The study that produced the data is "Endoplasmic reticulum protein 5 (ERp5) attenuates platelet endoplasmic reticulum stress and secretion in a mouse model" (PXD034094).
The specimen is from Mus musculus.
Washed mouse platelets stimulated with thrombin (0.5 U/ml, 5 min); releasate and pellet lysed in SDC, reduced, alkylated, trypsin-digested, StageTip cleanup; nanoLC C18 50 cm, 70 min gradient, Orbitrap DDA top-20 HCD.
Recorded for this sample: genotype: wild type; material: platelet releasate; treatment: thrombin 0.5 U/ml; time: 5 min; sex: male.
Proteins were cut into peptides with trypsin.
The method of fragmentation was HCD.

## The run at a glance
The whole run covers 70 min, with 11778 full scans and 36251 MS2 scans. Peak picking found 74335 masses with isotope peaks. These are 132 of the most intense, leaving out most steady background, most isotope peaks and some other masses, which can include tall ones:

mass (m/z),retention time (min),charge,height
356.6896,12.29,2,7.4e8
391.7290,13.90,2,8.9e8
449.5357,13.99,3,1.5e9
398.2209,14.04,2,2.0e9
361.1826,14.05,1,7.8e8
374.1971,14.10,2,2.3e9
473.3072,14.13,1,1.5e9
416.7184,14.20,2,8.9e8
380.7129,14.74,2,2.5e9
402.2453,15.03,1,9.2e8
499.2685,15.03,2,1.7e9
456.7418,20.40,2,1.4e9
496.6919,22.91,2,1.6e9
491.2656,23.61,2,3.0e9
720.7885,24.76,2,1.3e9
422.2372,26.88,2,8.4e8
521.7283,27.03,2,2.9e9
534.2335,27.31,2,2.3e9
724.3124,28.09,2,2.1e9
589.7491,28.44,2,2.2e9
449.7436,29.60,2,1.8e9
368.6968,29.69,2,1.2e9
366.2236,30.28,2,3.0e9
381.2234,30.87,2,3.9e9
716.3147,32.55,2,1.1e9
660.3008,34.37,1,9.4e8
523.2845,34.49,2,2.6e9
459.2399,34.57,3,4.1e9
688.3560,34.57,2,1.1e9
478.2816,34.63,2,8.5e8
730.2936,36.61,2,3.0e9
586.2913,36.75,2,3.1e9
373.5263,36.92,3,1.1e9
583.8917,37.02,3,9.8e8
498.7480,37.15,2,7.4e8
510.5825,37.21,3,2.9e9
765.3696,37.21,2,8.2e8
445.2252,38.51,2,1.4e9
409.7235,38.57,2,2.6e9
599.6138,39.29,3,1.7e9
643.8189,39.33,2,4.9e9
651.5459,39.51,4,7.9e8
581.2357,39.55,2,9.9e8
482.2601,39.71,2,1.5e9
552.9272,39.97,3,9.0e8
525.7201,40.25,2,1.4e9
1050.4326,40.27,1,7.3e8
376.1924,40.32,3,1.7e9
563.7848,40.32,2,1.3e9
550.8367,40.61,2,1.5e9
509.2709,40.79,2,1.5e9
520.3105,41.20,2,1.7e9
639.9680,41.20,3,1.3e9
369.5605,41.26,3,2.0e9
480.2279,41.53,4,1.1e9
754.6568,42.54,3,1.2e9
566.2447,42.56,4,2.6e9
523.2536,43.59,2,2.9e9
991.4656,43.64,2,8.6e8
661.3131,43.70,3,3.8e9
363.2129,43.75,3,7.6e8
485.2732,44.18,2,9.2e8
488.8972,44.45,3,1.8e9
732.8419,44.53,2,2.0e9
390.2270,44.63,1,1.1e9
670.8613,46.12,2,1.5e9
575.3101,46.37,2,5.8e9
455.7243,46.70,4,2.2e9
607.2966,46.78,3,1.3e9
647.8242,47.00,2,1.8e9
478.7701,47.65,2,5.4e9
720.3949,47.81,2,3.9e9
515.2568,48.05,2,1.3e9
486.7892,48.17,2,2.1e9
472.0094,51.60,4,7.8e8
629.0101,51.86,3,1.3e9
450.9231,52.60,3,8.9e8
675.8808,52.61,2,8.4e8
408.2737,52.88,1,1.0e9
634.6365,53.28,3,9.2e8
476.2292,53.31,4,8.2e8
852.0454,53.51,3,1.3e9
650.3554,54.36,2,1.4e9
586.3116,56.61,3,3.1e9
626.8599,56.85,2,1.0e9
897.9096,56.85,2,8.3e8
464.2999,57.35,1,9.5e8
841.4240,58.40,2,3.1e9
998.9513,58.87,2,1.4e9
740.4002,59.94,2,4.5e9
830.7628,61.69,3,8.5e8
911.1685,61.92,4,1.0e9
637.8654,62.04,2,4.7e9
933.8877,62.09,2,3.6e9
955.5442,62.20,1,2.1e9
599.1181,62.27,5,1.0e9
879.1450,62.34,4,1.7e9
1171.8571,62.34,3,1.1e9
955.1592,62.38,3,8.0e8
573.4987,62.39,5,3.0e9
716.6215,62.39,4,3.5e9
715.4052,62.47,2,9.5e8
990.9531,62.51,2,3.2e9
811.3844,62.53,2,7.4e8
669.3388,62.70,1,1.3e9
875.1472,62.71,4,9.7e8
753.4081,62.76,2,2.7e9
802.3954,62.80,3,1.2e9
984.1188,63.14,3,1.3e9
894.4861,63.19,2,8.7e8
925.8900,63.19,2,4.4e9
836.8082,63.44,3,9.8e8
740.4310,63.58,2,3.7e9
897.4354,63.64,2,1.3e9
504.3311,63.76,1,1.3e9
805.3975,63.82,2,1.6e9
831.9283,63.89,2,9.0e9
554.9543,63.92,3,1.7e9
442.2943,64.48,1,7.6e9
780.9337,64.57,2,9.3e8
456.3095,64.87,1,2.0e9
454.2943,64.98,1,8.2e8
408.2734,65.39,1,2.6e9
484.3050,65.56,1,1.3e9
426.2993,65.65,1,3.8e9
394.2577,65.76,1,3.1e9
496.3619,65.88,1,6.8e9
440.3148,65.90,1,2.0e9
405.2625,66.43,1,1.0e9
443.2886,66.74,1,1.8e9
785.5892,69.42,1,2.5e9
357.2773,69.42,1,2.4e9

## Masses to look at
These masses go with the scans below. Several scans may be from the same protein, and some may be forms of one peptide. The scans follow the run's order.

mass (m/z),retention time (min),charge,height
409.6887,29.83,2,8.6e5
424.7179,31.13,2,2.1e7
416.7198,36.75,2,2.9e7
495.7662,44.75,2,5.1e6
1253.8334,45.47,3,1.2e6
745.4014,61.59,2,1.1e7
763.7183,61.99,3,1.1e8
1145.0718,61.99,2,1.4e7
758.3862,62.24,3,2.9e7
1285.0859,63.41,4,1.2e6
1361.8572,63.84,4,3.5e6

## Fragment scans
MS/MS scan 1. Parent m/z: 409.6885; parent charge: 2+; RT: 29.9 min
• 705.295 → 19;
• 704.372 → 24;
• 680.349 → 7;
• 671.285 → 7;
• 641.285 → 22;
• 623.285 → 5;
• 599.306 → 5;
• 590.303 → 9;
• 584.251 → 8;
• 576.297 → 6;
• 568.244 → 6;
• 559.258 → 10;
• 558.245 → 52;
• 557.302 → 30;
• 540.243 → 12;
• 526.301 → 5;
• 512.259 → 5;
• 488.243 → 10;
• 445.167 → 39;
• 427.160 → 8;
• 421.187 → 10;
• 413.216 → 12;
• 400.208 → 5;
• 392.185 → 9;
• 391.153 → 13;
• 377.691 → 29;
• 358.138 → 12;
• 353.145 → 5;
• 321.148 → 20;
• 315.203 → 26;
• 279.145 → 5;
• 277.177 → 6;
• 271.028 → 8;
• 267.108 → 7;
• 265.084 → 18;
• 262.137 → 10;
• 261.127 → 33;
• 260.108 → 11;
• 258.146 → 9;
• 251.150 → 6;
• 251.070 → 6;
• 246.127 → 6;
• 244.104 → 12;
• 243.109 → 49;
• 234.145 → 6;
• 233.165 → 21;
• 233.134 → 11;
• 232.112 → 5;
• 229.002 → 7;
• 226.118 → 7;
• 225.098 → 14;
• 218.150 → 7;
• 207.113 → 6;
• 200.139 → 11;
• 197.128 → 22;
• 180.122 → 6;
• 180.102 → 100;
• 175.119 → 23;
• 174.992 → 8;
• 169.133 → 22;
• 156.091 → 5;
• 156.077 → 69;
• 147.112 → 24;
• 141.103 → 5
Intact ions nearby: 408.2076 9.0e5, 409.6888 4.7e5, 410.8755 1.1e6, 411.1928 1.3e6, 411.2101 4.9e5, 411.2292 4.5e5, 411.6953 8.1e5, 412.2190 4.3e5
Peptide call: LM(ox)LSDSH
How sure: confident, 99%
Protein: Platelet glycoprotein V (Gp5, Q9QZU3)
Marked peaks:
m/z 156.077: y1
m/z 197.128: b2-CH4SO
m/z 225.098: y2-H2O
m/z 233.134: a2
m/z 243.109: y2
m/z 261.127: b2
m/z 321.148: y6-CH4SO++
m/z 353.145: y6++
m/z 358.138: y3
m/z 377.691: precursor-CH4SO++
m/z 427.160: y4-H2O
m/z 445.167: y4
m/z 540.243: y5-H2O
m/z 558.245: y5
m/z 599.306: b6-CH4SO
m/z 641.285: y6-CH4SO
m/z 705.295: y6

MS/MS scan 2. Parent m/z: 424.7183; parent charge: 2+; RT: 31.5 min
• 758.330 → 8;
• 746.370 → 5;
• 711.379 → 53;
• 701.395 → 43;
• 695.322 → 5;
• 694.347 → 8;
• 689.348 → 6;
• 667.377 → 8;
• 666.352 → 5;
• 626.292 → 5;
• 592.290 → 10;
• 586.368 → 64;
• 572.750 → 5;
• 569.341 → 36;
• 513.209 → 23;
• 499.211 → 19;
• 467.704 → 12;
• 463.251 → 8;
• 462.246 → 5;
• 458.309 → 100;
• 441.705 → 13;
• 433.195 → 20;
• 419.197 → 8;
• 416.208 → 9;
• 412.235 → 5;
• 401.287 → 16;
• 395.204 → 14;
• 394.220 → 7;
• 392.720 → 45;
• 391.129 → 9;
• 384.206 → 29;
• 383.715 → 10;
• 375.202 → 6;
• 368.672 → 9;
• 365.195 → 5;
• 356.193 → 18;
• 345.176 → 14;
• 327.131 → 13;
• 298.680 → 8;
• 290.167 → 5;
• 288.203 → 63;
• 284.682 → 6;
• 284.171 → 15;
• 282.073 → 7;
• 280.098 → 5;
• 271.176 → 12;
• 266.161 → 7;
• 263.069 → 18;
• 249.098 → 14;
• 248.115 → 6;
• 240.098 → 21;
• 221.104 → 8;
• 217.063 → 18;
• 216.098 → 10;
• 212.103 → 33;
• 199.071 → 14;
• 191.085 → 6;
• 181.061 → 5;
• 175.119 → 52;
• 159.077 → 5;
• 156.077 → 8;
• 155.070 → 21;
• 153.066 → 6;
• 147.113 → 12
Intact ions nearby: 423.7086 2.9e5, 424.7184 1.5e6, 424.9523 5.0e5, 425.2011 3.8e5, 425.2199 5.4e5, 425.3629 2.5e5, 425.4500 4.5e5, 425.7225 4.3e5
Peptide call: M(ox)DQGILR
How sure: confident, 99%
Protein: Platelet glycoprotein V (Gp5, Q9QZU3)
Marked peaks:
m/z 175.119: y1
m/z 199.071: b2-CH4SO
m/z 263.069: b2
m/z 271.176: y2-NH3
m/z 288.203: y2
m/z 327.131: b3-CH4SO
m/z 391.129: b3
m/z 392.720: precursor-CH4SO++
m/z 401.287: y3
m/z 416.208: precursor-NH3++
m/z 458.309: y4
m/z 569.341: y5-NH3
m/z 586.368: y5
m/z 701.395: y6

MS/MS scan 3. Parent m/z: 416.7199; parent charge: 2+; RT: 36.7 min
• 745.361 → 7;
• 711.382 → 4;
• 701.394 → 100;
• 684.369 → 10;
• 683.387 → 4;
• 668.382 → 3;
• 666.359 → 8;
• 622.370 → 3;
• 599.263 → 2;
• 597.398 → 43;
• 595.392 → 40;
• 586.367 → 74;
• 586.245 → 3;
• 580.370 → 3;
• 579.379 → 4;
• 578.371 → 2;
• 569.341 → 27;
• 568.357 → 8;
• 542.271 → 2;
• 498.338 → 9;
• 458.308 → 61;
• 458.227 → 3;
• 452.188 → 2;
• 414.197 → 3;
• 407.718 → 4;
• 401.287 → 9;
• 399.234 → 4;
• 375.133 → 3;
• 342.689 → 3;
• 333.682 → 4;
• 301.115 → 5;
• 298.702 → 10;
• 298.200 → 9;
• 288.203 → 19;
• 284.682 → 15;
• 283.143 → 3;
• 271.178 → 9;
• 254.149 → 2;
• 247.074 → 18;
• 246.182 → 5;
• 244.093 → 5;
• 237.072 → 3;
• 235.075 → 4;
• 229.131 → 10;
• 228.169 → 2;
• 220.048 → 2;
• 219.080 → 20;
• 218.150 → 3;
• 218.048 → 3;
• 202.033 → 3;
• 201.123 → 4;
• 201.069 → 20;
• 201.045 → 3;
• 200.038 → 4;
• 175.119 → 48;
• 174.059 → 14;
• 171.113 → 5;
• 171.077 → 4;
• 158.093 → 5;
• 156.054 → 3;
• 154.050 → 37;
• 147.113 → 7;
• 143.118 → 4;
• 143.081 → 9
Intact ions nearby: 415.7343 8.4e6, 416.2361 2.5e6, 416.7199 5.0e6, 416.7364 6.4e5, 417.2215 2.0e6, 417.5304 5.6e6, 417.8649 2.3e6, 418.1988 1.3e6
Relative to scan 2, this peptide measures about 16.00 Da lighter. Shared peaks include scan 2's y1, y2, y3, y4, y5 and y6. Moved by the same mass: scan 2's b2 to 247.074, b3 to 375.133.
Peptide call: MDQGILR
How sure: confident, 99%
Protein: Platelet glycoprotein V (Gp5, Q9QZU3)
Marked peaks:
m/z 143.118: GI-CO internal
m/z 158.093: y1-NH3
m/z 171.113: GI internal
m/z 175.119: y1
m/z 219.080: a2
m/z 244.093: DQ internal
m/z 247.074: b2
m/z 271.178: y2-NH3
m/z 288.203: y2
m/z 301.115: DQG internal
m/z 342.689: y6-NH3++
m/z 375.133: b3
m/z 401.287: y3
m/z 407.718: precursor-H2O++
m/z 414.197: DQGI internal
m/z 458.308: y4
m/z 569.341: y5-NH3
m/z 586.367: y5
m/z 683.387: y6-H2O
m/z 684.369: y6-NH3
m/z 701.394: y6

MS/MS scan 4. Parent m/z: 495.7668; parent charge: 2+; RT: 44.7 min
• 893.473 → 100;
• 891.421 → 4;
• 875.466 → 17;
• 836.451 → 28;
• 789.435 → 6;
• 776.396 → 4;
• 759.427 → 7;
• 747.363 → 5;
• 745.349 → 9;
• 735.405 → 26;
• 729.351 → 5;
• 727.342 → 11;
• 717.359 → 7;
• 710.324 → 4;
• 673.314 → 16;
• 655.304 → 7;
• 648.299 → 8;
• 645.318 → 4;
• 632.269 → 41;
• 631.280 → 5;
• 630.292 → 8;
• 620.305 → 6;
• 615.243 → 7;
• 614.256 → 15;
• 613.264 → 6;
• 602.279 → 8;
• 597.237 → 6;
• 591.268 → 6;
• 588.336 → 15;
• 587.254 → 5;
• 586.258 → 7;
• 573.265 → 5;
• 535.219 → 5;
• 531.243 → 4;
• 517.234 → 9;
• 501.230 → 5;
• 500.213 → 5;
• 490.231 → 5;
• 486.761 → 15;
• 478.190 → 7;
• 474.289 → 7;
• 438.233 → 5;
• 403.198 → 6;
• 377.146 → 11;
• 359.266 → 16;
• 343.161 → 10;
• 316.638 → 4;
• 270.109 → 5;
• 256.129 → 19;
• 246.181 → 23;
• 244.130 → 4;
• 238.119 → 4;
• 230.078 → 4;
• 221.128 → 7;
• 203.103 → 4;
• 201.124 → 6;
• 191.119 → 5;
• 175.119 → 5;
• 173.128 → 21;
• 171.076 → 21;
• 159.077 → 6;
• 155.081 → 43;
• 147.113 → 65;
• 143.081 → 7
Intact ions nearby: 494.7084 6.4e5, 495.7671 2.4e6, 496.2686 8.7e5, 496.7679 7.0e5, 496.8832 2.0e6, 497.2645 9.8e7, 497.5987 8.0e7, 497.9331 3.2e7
Peptide call: PGTFNDLVK
How sure: confident, 99%
Protein: Platelet glycoprotein V (Gp5, Q9QZU3)
Marked peaks:
m/z 147.113: y1
m/z 155.081: b2
m/z 159.077: GT internal
m/z 230.078: ND internal
m/z 238.119: b3-H2O
m/z 246.181: y2
m/z 256.129: b3
m/z 343.161: NDL internal
m/z 359.266: y3
m/z 377.146: FND internal
m/z 403.198: b4
m/z 438.233: y8-H2O++
m/z 474.289: y4
m/z 478.190: TFND internal
m/z 486.761: precursor-H2O++
m/z 490.231: FNDL internal
m/z 500.213: b5-NH3
m/z 588.336: y5
m/z 614.256: b6-H2O
m/z 615.243: b6-NH3
m/z 632.269: b6
m/z 717.359: a7
m/z 727.342: b7-H2O
m/z 735.405: y6
m/z 745.349: b7
m/z 836.451: y7
m/z 875.466: y8-H2O
m/z 893.473: y8

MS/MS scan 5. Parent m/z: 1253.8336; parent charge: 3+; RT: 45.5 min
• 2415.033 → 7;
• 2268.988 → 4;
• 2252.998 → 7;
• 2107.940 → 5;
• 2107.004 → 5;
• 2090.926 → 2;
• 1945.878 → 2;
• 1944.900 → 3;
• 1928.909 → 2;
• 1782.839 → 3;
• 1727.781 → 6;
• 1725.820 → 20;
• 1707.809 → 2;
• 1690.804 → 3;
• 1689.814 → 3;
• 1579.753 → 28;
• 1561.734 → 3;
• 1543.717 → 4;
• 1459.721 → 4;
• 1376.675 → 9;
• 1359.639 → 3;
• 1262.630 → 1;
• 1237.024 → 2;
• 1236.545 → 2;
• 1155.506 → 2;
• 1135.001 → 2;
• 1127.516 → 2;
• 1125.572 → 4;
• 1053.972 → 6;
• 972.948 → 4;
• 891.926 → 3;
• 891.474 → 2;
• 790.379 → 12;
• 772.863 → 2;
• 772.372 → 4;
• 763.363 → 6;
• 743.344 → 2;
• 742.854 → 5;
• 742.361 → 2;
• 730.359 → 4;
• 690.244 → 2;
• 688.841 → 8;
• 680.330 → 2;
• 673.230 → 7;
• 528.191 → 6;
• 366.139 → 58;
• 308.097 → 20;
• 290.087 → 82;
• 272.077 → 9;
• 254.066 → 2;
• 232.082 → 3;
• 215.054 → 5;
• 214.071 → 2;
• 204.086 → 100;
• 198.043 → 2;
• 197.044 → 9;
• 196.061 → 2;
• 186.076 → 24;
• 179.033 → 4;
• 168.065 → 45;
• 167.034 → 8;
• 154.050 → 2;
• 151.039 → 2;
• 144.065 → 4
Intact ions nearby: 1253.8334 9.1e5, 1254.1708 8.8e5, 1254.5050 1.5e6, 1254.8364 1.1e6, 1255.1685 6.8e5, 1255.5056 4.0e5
Peptide call: N(HexNAc4Hex5Fuc1NeuGc2)HSFSGMTVLQR
How sure: probable, 90%
Protein: Platelet glycoprotein V (Gp5, Q9QZU3)
Marked peaks:
m/z 144.065: HexNAc fragment oxonium
m/z 168.065: HexNAc-2H2O oxonium
m/z 186.076: HexNAc-H2O oxonium
m/z 204.086: HexNAc oxonium
m/z 290.087: NeuGc-H2O oxonium
m/z 308.097: NeuGc oxonium
m/z 366.139: HexHexNAc oxonium
m/z 528.191: Hex2HexNAc oxonium
m/z 688.841: Y0++
m/z 790.379: Y1++
m/z 891.474: y8
m/z 891.926: Y2++
m/z 972.948: Y3++
m/z 1053.972: Y4++
m/z 1125.572: y10
m/z 1135.001: Y5++
m/z 1262.630: y11
m/z 1376.675: Y0
m/z 1579.753: Y1
m/z 1725.820: Y1+Fuc
m/z 1782.839: Y2
m/z 1928.909: Y2+Fuc
m/z 1944.900: Y3
m/z 2268.988: Y5

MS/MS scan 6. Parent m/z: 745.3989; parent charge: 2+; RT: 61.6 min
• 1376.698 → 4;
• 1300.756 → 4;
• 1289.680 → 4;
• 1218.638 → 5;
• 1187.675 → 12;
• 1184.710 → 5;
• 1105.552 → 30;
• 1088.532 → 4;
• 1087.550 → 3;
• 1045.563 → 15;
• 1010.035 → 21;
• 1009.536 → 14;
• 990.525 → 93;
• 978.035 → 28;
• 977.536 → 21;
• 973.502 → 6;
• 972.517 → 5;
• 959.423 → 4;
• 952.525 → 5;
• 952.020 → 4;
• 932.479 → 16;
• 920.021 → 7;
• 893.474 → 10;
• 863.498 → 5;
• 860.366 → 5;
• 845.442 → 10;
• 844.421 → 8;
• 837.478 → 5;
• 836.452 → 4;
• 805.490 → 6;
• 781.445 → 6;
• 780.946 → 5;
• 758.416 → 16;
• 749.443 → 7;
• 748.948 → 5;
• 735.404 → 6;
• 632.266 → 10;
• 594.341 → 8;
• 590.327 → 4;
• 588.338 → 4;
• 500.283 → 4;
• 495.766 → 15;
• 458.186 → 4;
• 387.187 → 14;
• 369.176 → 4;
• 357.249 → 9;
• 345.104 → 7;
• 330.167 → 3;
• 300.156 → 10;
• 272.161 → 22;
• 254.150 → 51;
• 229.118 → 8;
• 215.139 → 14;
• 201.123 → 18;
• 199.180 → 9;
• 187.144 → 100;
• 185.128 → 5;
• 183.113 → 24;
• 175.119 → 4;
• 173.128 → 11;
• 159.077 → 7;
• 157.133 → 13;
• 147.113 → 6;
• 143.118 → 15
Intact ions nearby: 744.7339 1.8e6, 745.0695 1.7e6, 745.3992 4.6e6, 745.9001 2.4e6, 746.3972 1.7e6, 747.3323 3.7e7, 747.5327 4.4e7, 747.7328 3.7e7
Compared with scan 4, this peptide measures about 499.26 Da heavier. Recurring here: that scan's y1, y5, y6, y7 and y8.
Peptide call: ISAIDPGTFNDLVK
How sure: confident, 99%
Protein: Platelet glycoprotein V (Gp5, Q9QZU3)
Marked peaks:
m/z 147.113: y1
m/z 157.133: AI-CO internal
m/z 159.077: SA internal
m/z 173.128: a2
m/z 183.113: b2-H2O
m/z 185.128: AI internal
m/z 201.123: b2
m/z 229.118: ID internal
m/z 254.150: b3-H2O
m/z 272.161: b3
m/z 300.156: AID internal
m/z 387.187: SAID internal
m/z 495.766: y9++
m/z 588.338: y5
m/z 632.266: PGTFND internal
m/z 735.404: y6
m/z 836.452: y7
m/z 893.474: y8
m/z 972.517: y9-H2O
m/z 973.502: y9-NH3
m/z 990.525: y9
m/z 1087.550: y10-H2O
m/z 1088.532: y10-NH3
m/z 1105.552: y10
m/z 1218.638: y11
m/z 1289.680: y12
m/z 1376.698: y13

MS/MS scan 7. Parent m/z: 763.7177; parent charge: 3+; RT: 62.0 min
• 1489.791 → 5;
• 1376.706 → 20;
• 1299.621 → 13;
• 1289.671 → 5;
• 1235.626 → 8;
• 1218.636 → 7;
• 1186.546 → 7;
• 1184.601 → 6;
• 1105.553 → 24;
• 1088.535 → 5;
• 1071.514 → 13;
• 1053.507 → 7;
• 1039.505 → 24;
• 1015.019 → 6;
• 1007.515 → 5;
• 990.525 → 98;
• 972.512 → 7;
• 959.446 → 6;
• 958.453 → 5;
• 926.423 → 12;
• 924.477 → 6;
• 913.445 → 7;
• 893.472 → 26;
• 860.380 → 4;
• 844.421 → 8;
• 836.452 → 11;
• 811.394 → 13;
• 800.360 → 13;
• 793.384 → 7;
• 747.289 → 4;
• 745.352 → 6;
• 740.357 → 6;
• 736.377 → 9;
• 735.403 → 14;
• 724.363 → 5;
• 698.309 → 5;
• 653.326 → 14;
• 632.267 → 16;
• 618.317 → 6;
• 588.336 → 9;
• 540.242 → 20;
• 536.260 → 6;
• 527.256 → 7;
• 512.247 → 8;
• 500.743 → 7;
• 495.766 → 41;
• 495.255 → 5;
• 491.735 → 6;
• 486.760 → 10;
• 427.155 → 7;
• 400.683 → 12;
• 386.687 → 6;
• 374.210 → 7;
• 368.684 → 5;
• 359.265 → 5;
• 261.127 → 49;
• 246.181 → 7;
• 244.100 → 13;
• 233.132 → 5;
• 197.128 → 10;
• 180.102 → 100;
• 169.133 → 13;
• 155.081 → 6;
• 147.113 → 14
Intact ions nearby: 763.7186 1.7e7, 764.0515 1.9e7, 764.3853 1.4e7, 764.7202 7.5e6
Against scan 6, the neutral mass is about 799.35 Da heavier. Shared peaks include that scan's y7, y8, y9, y9++, y10, y11, y12 and y13. Shifted by that mass: that scan's b3 to 1071.514 (b10 here).
Peptide call: LM(ox)LSDSHISAIDPGTFNDLVK
How sure: confident, 99%
Protein: Platelet glycoprotein V (Gp5, Q9QZU3)
Marked peaks:
m/z 147.113: y1
m/z 155.081: PG internal
m/z 197.128: b2-CH4SO
m/z 233.132: a2
m/z 246.181: y2
m/z 261.127: b2
m/z 359.265: y3
m/z 374.210: b3
m/z 400.683: b7++
m/z 427.155: SDSH internal
m/z 486.760: y9-H2O++
m/z 491.735: b9-H2O++
m/z 495.766: y9++
m/z 500.743: b9++
m/z 527.256: b10-H2O++
m/z 536.260: b10++
m/z 588.336: y5
m/z 632.267: PGTFND internal
m/z 735.403: y6
m/z 800.360: b7
m/z 836.452: y7
m/z 893.472: y8
m/z 913.445: b8
m/z 972.512: y9-H2O
m/z 990.525: y9
m/z 1007.515: b10-CH4SO
m/z 1015.019: y19++
m/z 1053.507: b10-H2O
m/z 1071.514: b10
m/z 1088.535: y20++
m/z 1105.553: y10
m/z 1184.601: b11
m/z 1218.636: y11
m/z 1235.626: b12-CH4SO
m/z 1289.671: y12
m/z 1299.621: b12
m/z 1376.706: y13
m/z 1489.791: y14

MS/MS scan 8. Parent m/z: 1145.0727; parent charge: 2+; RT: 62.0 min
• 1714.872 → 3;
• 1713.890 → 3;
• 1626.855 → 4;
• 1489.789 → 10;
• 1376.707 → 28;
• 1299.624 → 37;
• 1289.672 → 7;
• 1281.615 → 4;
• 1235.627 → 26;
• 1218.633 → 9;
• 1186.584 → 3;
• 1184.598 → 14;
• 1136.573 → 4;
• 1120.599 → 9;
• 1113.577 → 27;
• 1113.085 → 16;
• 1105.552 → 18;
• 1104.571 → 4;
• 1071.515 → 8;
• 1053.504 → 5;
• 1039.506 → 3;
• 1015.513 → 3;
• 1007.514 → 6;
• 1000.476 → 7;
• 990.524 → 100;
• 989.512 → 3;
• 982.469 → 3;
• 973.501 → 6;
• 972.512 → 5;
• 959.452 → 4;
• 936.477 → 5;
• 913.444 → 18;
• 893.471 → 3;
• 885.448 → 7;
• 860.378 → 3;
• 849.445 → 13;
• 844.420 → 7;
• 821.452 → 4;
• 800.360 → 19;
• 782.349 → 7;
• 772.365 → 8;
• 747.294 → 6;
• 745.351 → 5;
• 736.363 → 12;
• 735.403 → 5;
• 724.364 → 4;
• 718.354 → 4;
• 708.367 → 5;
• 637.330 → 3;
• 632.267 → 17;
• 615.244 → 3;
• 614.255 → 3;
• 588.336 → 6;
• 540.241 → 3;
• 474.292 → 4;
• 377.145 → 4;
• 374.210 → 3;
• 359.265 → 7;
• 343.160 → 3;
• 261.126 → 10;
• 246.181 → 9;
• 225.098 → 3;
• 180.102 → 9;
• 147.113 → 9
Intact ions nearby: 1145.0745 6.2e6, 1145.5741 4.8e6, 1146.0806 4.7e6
The same neutral mass as scan 7, in a different charge state and at about the same time. Recurring here: that scan's y6, y8, y9, y10, y11, y12, y13 and y14.
Peptide call: LM(ox)LSDSHISAIDPGTFNDLVK
How sure: confident, 99%
Protein: Platelet glycoprotein V (Gp5, Q9QZU3)
Marked peaks:
m/z 147.113: y1
m/z 225.098: SH internal
m/z 246.181: y2
m/z 261.126: b2
m/z 343.160: NDL internal
m/z 359.265: y3
m/z 374.210: b3
m/z 377.145: FND internal
m/z 474.292: y4
m/z 588.336: y5
m/z 632.267: PGTFND internal
m/z 718.354: b14-H2O++
m/z 735.403: y6
m/z 736.363: b7-CH4SO
m/z 772.365: a7
m/z 782.349: b7-H2O
m/z 800.360: b7
m/z 849.445: b8-CH4SO
m/z 885.448: a8
m/z 893.471: y8
m/z 913.444: b8
m/z 936.477: b9-CH4SO
m/z 972.512: y9-H2O
m/z 973.501: y9-NH3
m/z 982.469: b9-H2O
m/z 990.524: y9
m/z 1000.476: b9
m/z 1007.514: b10-CH4SO
m/z 1053.504: b10-H2O
m/z 1071.515: b10
m/z 1105.552: y10
m/z 1120.599: b11-CH4SO
m/z 1184.598: b11
m/z 1218.633: y11
m/z 1235.627: b12-CH4SO
m/z 1281.615: b12-H2O
m/z 1289.672: y12
m/z 1299.624: b12
m/z 1376.707: y13
m/z 1489.789: y14
m/z 1626.855: y15
m/z 1713.890: y16

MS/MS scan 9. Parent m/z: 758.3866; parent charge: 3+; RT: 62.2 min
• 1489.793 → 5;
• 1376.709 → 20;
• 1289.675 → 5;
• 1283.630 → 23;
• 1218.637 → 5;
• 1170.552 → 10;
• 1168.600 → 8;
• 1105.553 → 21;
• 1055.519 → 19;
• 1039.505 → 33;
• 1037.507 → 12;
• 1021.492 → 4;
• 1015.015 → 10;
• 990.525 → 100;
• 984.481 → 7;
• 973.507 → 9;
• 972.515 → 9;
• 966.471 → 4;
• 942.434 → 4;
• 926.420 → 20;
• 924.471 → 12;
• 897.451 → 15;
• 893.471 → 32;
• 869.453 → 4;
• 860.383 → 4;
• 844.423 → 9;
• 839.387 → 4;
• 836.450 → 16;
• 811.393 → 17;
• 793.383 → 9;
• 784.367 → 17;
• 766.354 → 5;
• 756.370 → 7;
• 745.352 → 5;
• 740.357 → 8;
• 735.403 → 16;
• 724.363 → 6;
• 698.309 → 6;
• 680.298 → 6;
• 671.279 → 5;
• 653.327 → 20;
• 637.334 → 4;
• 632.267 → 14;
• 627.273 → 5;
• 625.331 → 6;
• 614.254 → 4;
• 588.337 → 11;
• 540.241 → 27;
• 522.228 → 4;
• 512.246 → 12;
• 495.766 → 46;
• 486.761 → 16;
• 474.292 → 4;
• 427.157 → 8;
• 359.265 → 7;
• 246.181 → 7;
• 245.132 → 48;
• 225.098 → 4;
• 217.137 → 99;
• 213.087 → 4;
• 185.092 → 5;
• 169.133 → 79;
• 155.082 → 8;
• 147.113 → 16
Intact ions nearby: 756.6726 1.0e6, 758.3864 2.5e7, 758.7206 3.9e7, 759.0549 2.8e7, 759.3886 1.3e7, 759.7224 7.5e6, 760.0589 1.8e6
Against scan 8, this peptide measures about 15.99 Da lighter. Shared peaks include scan 8's y6, y8, y9, y10, y11, y12, y13 and y14. Moved by the same mass: that scan's b2 to 245.132, b7 to 784.367, b8 to 897.451, b9 to 984.481, b10 to 1055.519.
Peptide call: LMLSDSHISAIDPGTFNDLVK
How sure: confident, 99%
Protein: Platelet glycoprotein V (Gp5, Q9QZU3)
Marked peaks:
m/z 147.113: y1
m/z 155.082: PG internal
m/z 185.092: DP-CO internal
m/z 213.087: DP internal
m/z 217.137: a2
m/z 225.098: SH internal
m/z 245.132: b2
m/z 246.181: y2
m/z 359.265: y3
m/z 427.157: SDSH internal
m/z 474.292: y4
m/z 486.761: y9-H2O++
m/z 495.766: y9++
m/z 588.337: y5
m/z 632.267: PGTFND internal
m/z 735.403: y6
m/z 756.370: a7
m/z 766.354: b7-H2O
m/z 784.367: b7
m/z 836.450: y7
m/z 869.453: a8
m/z 893.471: y8
m/z 897.451: b8
m/z 966.471: b9-H2O
m/z 972.515: y9-H2O
m/z 973.507: y9-NH3
m/z 984.481: b9
m/z 990.525: y9
m/z 1015.015: y19++
m/z 1037.507: b10-H2O
m/z 1055.519: b10
m/z 1105.553: y10
m/z 1168.600: b11
m/z 1218.637: y11
m/z 1283.630: b12
m/z 1289.675: y12
m/z 1376.709: y13
m/z 1489.793: y14

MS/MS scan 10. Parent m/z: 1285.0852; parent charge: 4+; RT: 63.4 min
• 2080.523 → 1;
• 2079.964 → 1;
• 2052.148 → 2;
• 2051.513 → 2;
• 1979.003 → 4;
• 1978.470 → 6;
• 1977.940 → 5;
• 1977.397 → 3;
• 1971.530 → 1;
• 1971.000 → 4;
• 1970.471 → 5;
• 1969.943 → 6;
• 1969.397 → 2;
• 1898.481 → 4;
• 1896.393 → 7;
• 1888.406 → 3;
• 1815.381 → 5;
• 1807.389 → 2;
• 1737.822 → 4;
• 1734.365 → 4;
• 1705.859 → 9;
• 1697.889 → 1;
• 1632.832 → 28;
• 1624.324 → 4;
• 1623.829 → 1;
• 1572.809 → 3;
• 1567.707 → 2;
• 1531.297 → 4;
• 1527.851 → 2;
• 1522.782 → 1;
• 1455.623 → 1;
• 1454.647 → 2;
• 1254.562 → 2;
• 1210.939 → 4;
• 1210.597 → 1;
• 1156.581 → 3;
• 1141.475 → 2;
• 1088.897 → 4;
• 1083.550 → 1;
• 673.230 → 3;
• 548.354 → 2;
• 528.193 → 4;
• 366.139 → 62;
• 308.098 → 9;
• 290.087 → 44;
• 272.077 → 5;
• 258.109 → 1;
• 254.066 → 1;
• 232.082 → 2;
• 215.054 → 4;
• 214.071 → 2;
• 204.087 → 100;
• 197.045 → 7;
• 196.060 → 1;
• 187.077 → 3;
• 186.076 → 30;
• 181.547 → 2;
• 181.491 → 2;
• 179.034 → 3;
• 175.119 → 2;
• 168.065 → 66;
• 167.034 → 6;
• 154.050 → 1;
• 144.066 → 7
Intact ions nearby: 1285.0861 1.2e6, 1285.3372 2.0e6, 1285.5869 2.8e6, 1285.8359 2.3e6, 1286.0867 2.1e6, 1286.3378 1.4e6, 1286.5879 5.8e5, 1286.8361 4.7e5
Peptide call: DAAQC(cam)SGGSVAHIAELGLPTN(HexNAc4Hex5Fuc1NeuGc1)LTHILLFR
How sure: probable, 90%
Protein: Platelet glycoprotein V (Gp5, Q9QZU3)
Marked peaks:
m/z 144.066: HexNAc fragment oxonium
m/z 168.065: HexNAc-2H2O oxonium
m/z 175.119: y1
m/z 186.076: HexNAc-H2O oxonium
m/z 204.087: HexNAc oxonium
m/z 258.109: b3
m/z 290.087: NeuGc-H2O oxonium
m/z 308.098: NeuGc oxonium
m/z 366.139: HexHexNAc oxonium
m/z 528.193: Hex2HexNAc oxonium
m/z 548.354: y4
m/z 673.230: b7-NH3
m/z 1088.897: Y1+++
m/z 1141.475: b12
m/z 1156.581: Y2+++
m/z 1210.597: Y3+++
m/z 1210.939: Y3+++ isotope
m/z 1254.562: b13
m/z 1454.647: b15
m/z 1531.297: Y0++
m/z 1567.707: b16
m/z 1632.832: Y1++
m/z 1705.859: Y1+Fuc++
m/z 1734.365: Y2++
m/z 1737.822: b18
m/z 1807.389: Y2+Fuc++
m/z 1815.381: Y3++
m/z 1896.393: Y4++

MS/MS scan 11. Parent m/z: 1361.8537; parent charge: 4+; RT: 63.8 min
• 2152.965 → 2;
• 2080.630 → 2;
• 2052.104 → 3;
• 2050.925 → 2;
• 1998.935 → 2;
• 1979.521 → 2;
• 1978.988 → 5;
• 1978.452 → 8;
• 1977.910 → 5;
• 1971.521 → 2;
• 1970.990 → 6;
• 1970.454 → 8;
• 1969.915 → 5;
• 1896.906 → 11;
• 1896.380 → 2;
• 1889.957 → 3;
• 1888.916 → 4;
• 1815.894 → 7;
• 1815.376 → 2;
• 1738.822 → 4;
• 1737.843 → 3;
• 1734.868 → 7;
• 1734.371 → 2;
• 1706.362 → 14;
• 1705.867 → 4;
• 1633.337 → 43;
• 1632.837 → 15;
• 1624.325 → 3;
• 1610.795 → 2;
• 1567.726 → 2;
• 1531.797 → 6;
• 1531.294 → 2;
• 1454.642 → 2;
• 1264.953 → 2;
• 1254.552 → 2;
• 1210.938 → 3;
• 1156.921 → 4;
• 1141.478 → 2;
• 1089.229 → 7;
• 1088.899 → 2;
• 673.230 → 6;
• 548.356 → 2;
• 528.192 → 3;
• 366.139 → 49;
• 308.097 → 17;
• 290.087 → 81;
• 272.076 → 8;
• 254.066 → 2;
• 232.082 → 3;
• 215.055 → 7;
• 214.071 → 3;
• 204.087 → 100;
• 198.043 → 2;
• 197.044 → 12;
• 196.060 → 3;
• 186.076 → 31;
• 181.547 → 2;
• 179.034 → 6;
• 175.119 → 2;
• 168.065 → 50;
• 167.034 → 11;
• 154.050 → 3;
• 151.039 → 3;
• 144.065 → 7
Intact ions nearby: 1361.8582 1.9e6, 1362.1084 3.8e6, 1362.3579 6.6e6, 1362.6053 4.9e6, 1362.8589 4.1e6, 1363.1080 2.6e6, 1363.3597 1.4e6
Peptide call: DAAQC(cam)SGGSVAHIAELGLPTN(HexNAc4Hex5Fuc1NeuGc2)LTHILLFR
How sure: probable, 90%
Protein: Platelet glycoprotein V (Gp5, Q9QZU3)
Marked peaks:
m/z 144.065: HexNAc fragment oxonium
m/z 168.065: HexNAc-2H2O oxonium
m/z 175.119: y1
m/z 186.076: HexNAc-H2O oxonium
m/z 204.087: HexNAc oxonium
m/z 290.087: NeuGc-H2O oxonium
m/z 308.097: NeuGc oxonium
m/z 366.139: HexHexNAc oxonium
m/z 528.192: Hex2HexNAc oxonium
m/z 548.356: y4
m/z 673.230: b7-NH3
m/z 1088.899: Y1+++
m/z 1089.229: Y1+++ isotope
m/z 1141.478: b12
m/z 1254.552: b13
m/z 1454.642: b15
m/z 1531.294: Y0++
m/z 1531.797: Y0++ isotope
m/z 1567.726: b16
m/z 1632.837: Y1++
m/z 1633.337: Y1++ isotope
m/z 1705.867: Y1+Fuc++
m/z 1706.362: Y1+Fuc++ isotope
m/z 1734.371: Y2++
m/z 1737.843: b18
m/z 1815.376: Y3++

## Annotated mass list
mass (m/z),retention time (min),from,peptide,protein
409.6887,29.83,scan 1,LM(ox)LSDSH,Gp5
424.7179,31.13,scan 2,M(ox)DQGILR,Gp5
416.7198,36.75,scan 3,MDQGILR,Gp5
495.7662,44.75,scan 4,PGTFNDLVK,Gp5
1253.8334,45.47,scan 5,N(HexNAc4Hex5Fuc1NeuGc2)HSFSGMTVLQR,Gp5
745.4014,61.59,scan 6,ISAIDPGTFNDLVK,Gp5
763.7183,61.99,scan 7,LM(ox)LSDSHISAIDPGTFNDLVK,Gp5
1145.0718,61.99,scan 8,LM(ox)LSDSHISAIDPGTFNDLVK,Gp5
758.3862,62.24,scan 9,LMLSDSHISAIDPGTFNDLVK,Gp5
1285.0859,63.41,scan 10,DAAQC(cam)SGGSVAHIAELGLPTN(HexNAc4Hex5Fuc1NeuGc1)LTHILLFR,Gp5
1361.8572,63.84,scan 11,DAAQC(cam)SGGSVAHIAELGLPTN(HexNAc4Hex5Fuc1NeuGc2)LTHILLFR,Gp5

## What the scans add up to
- Scans 1, 2, 3, 4, 5, 6, 7, 8, 9, 10 and 11: 7 peptides of Platelet glycoprotein V (Gp5, Q9QZU3). These scans cover residues 31-99 of its 567 residues.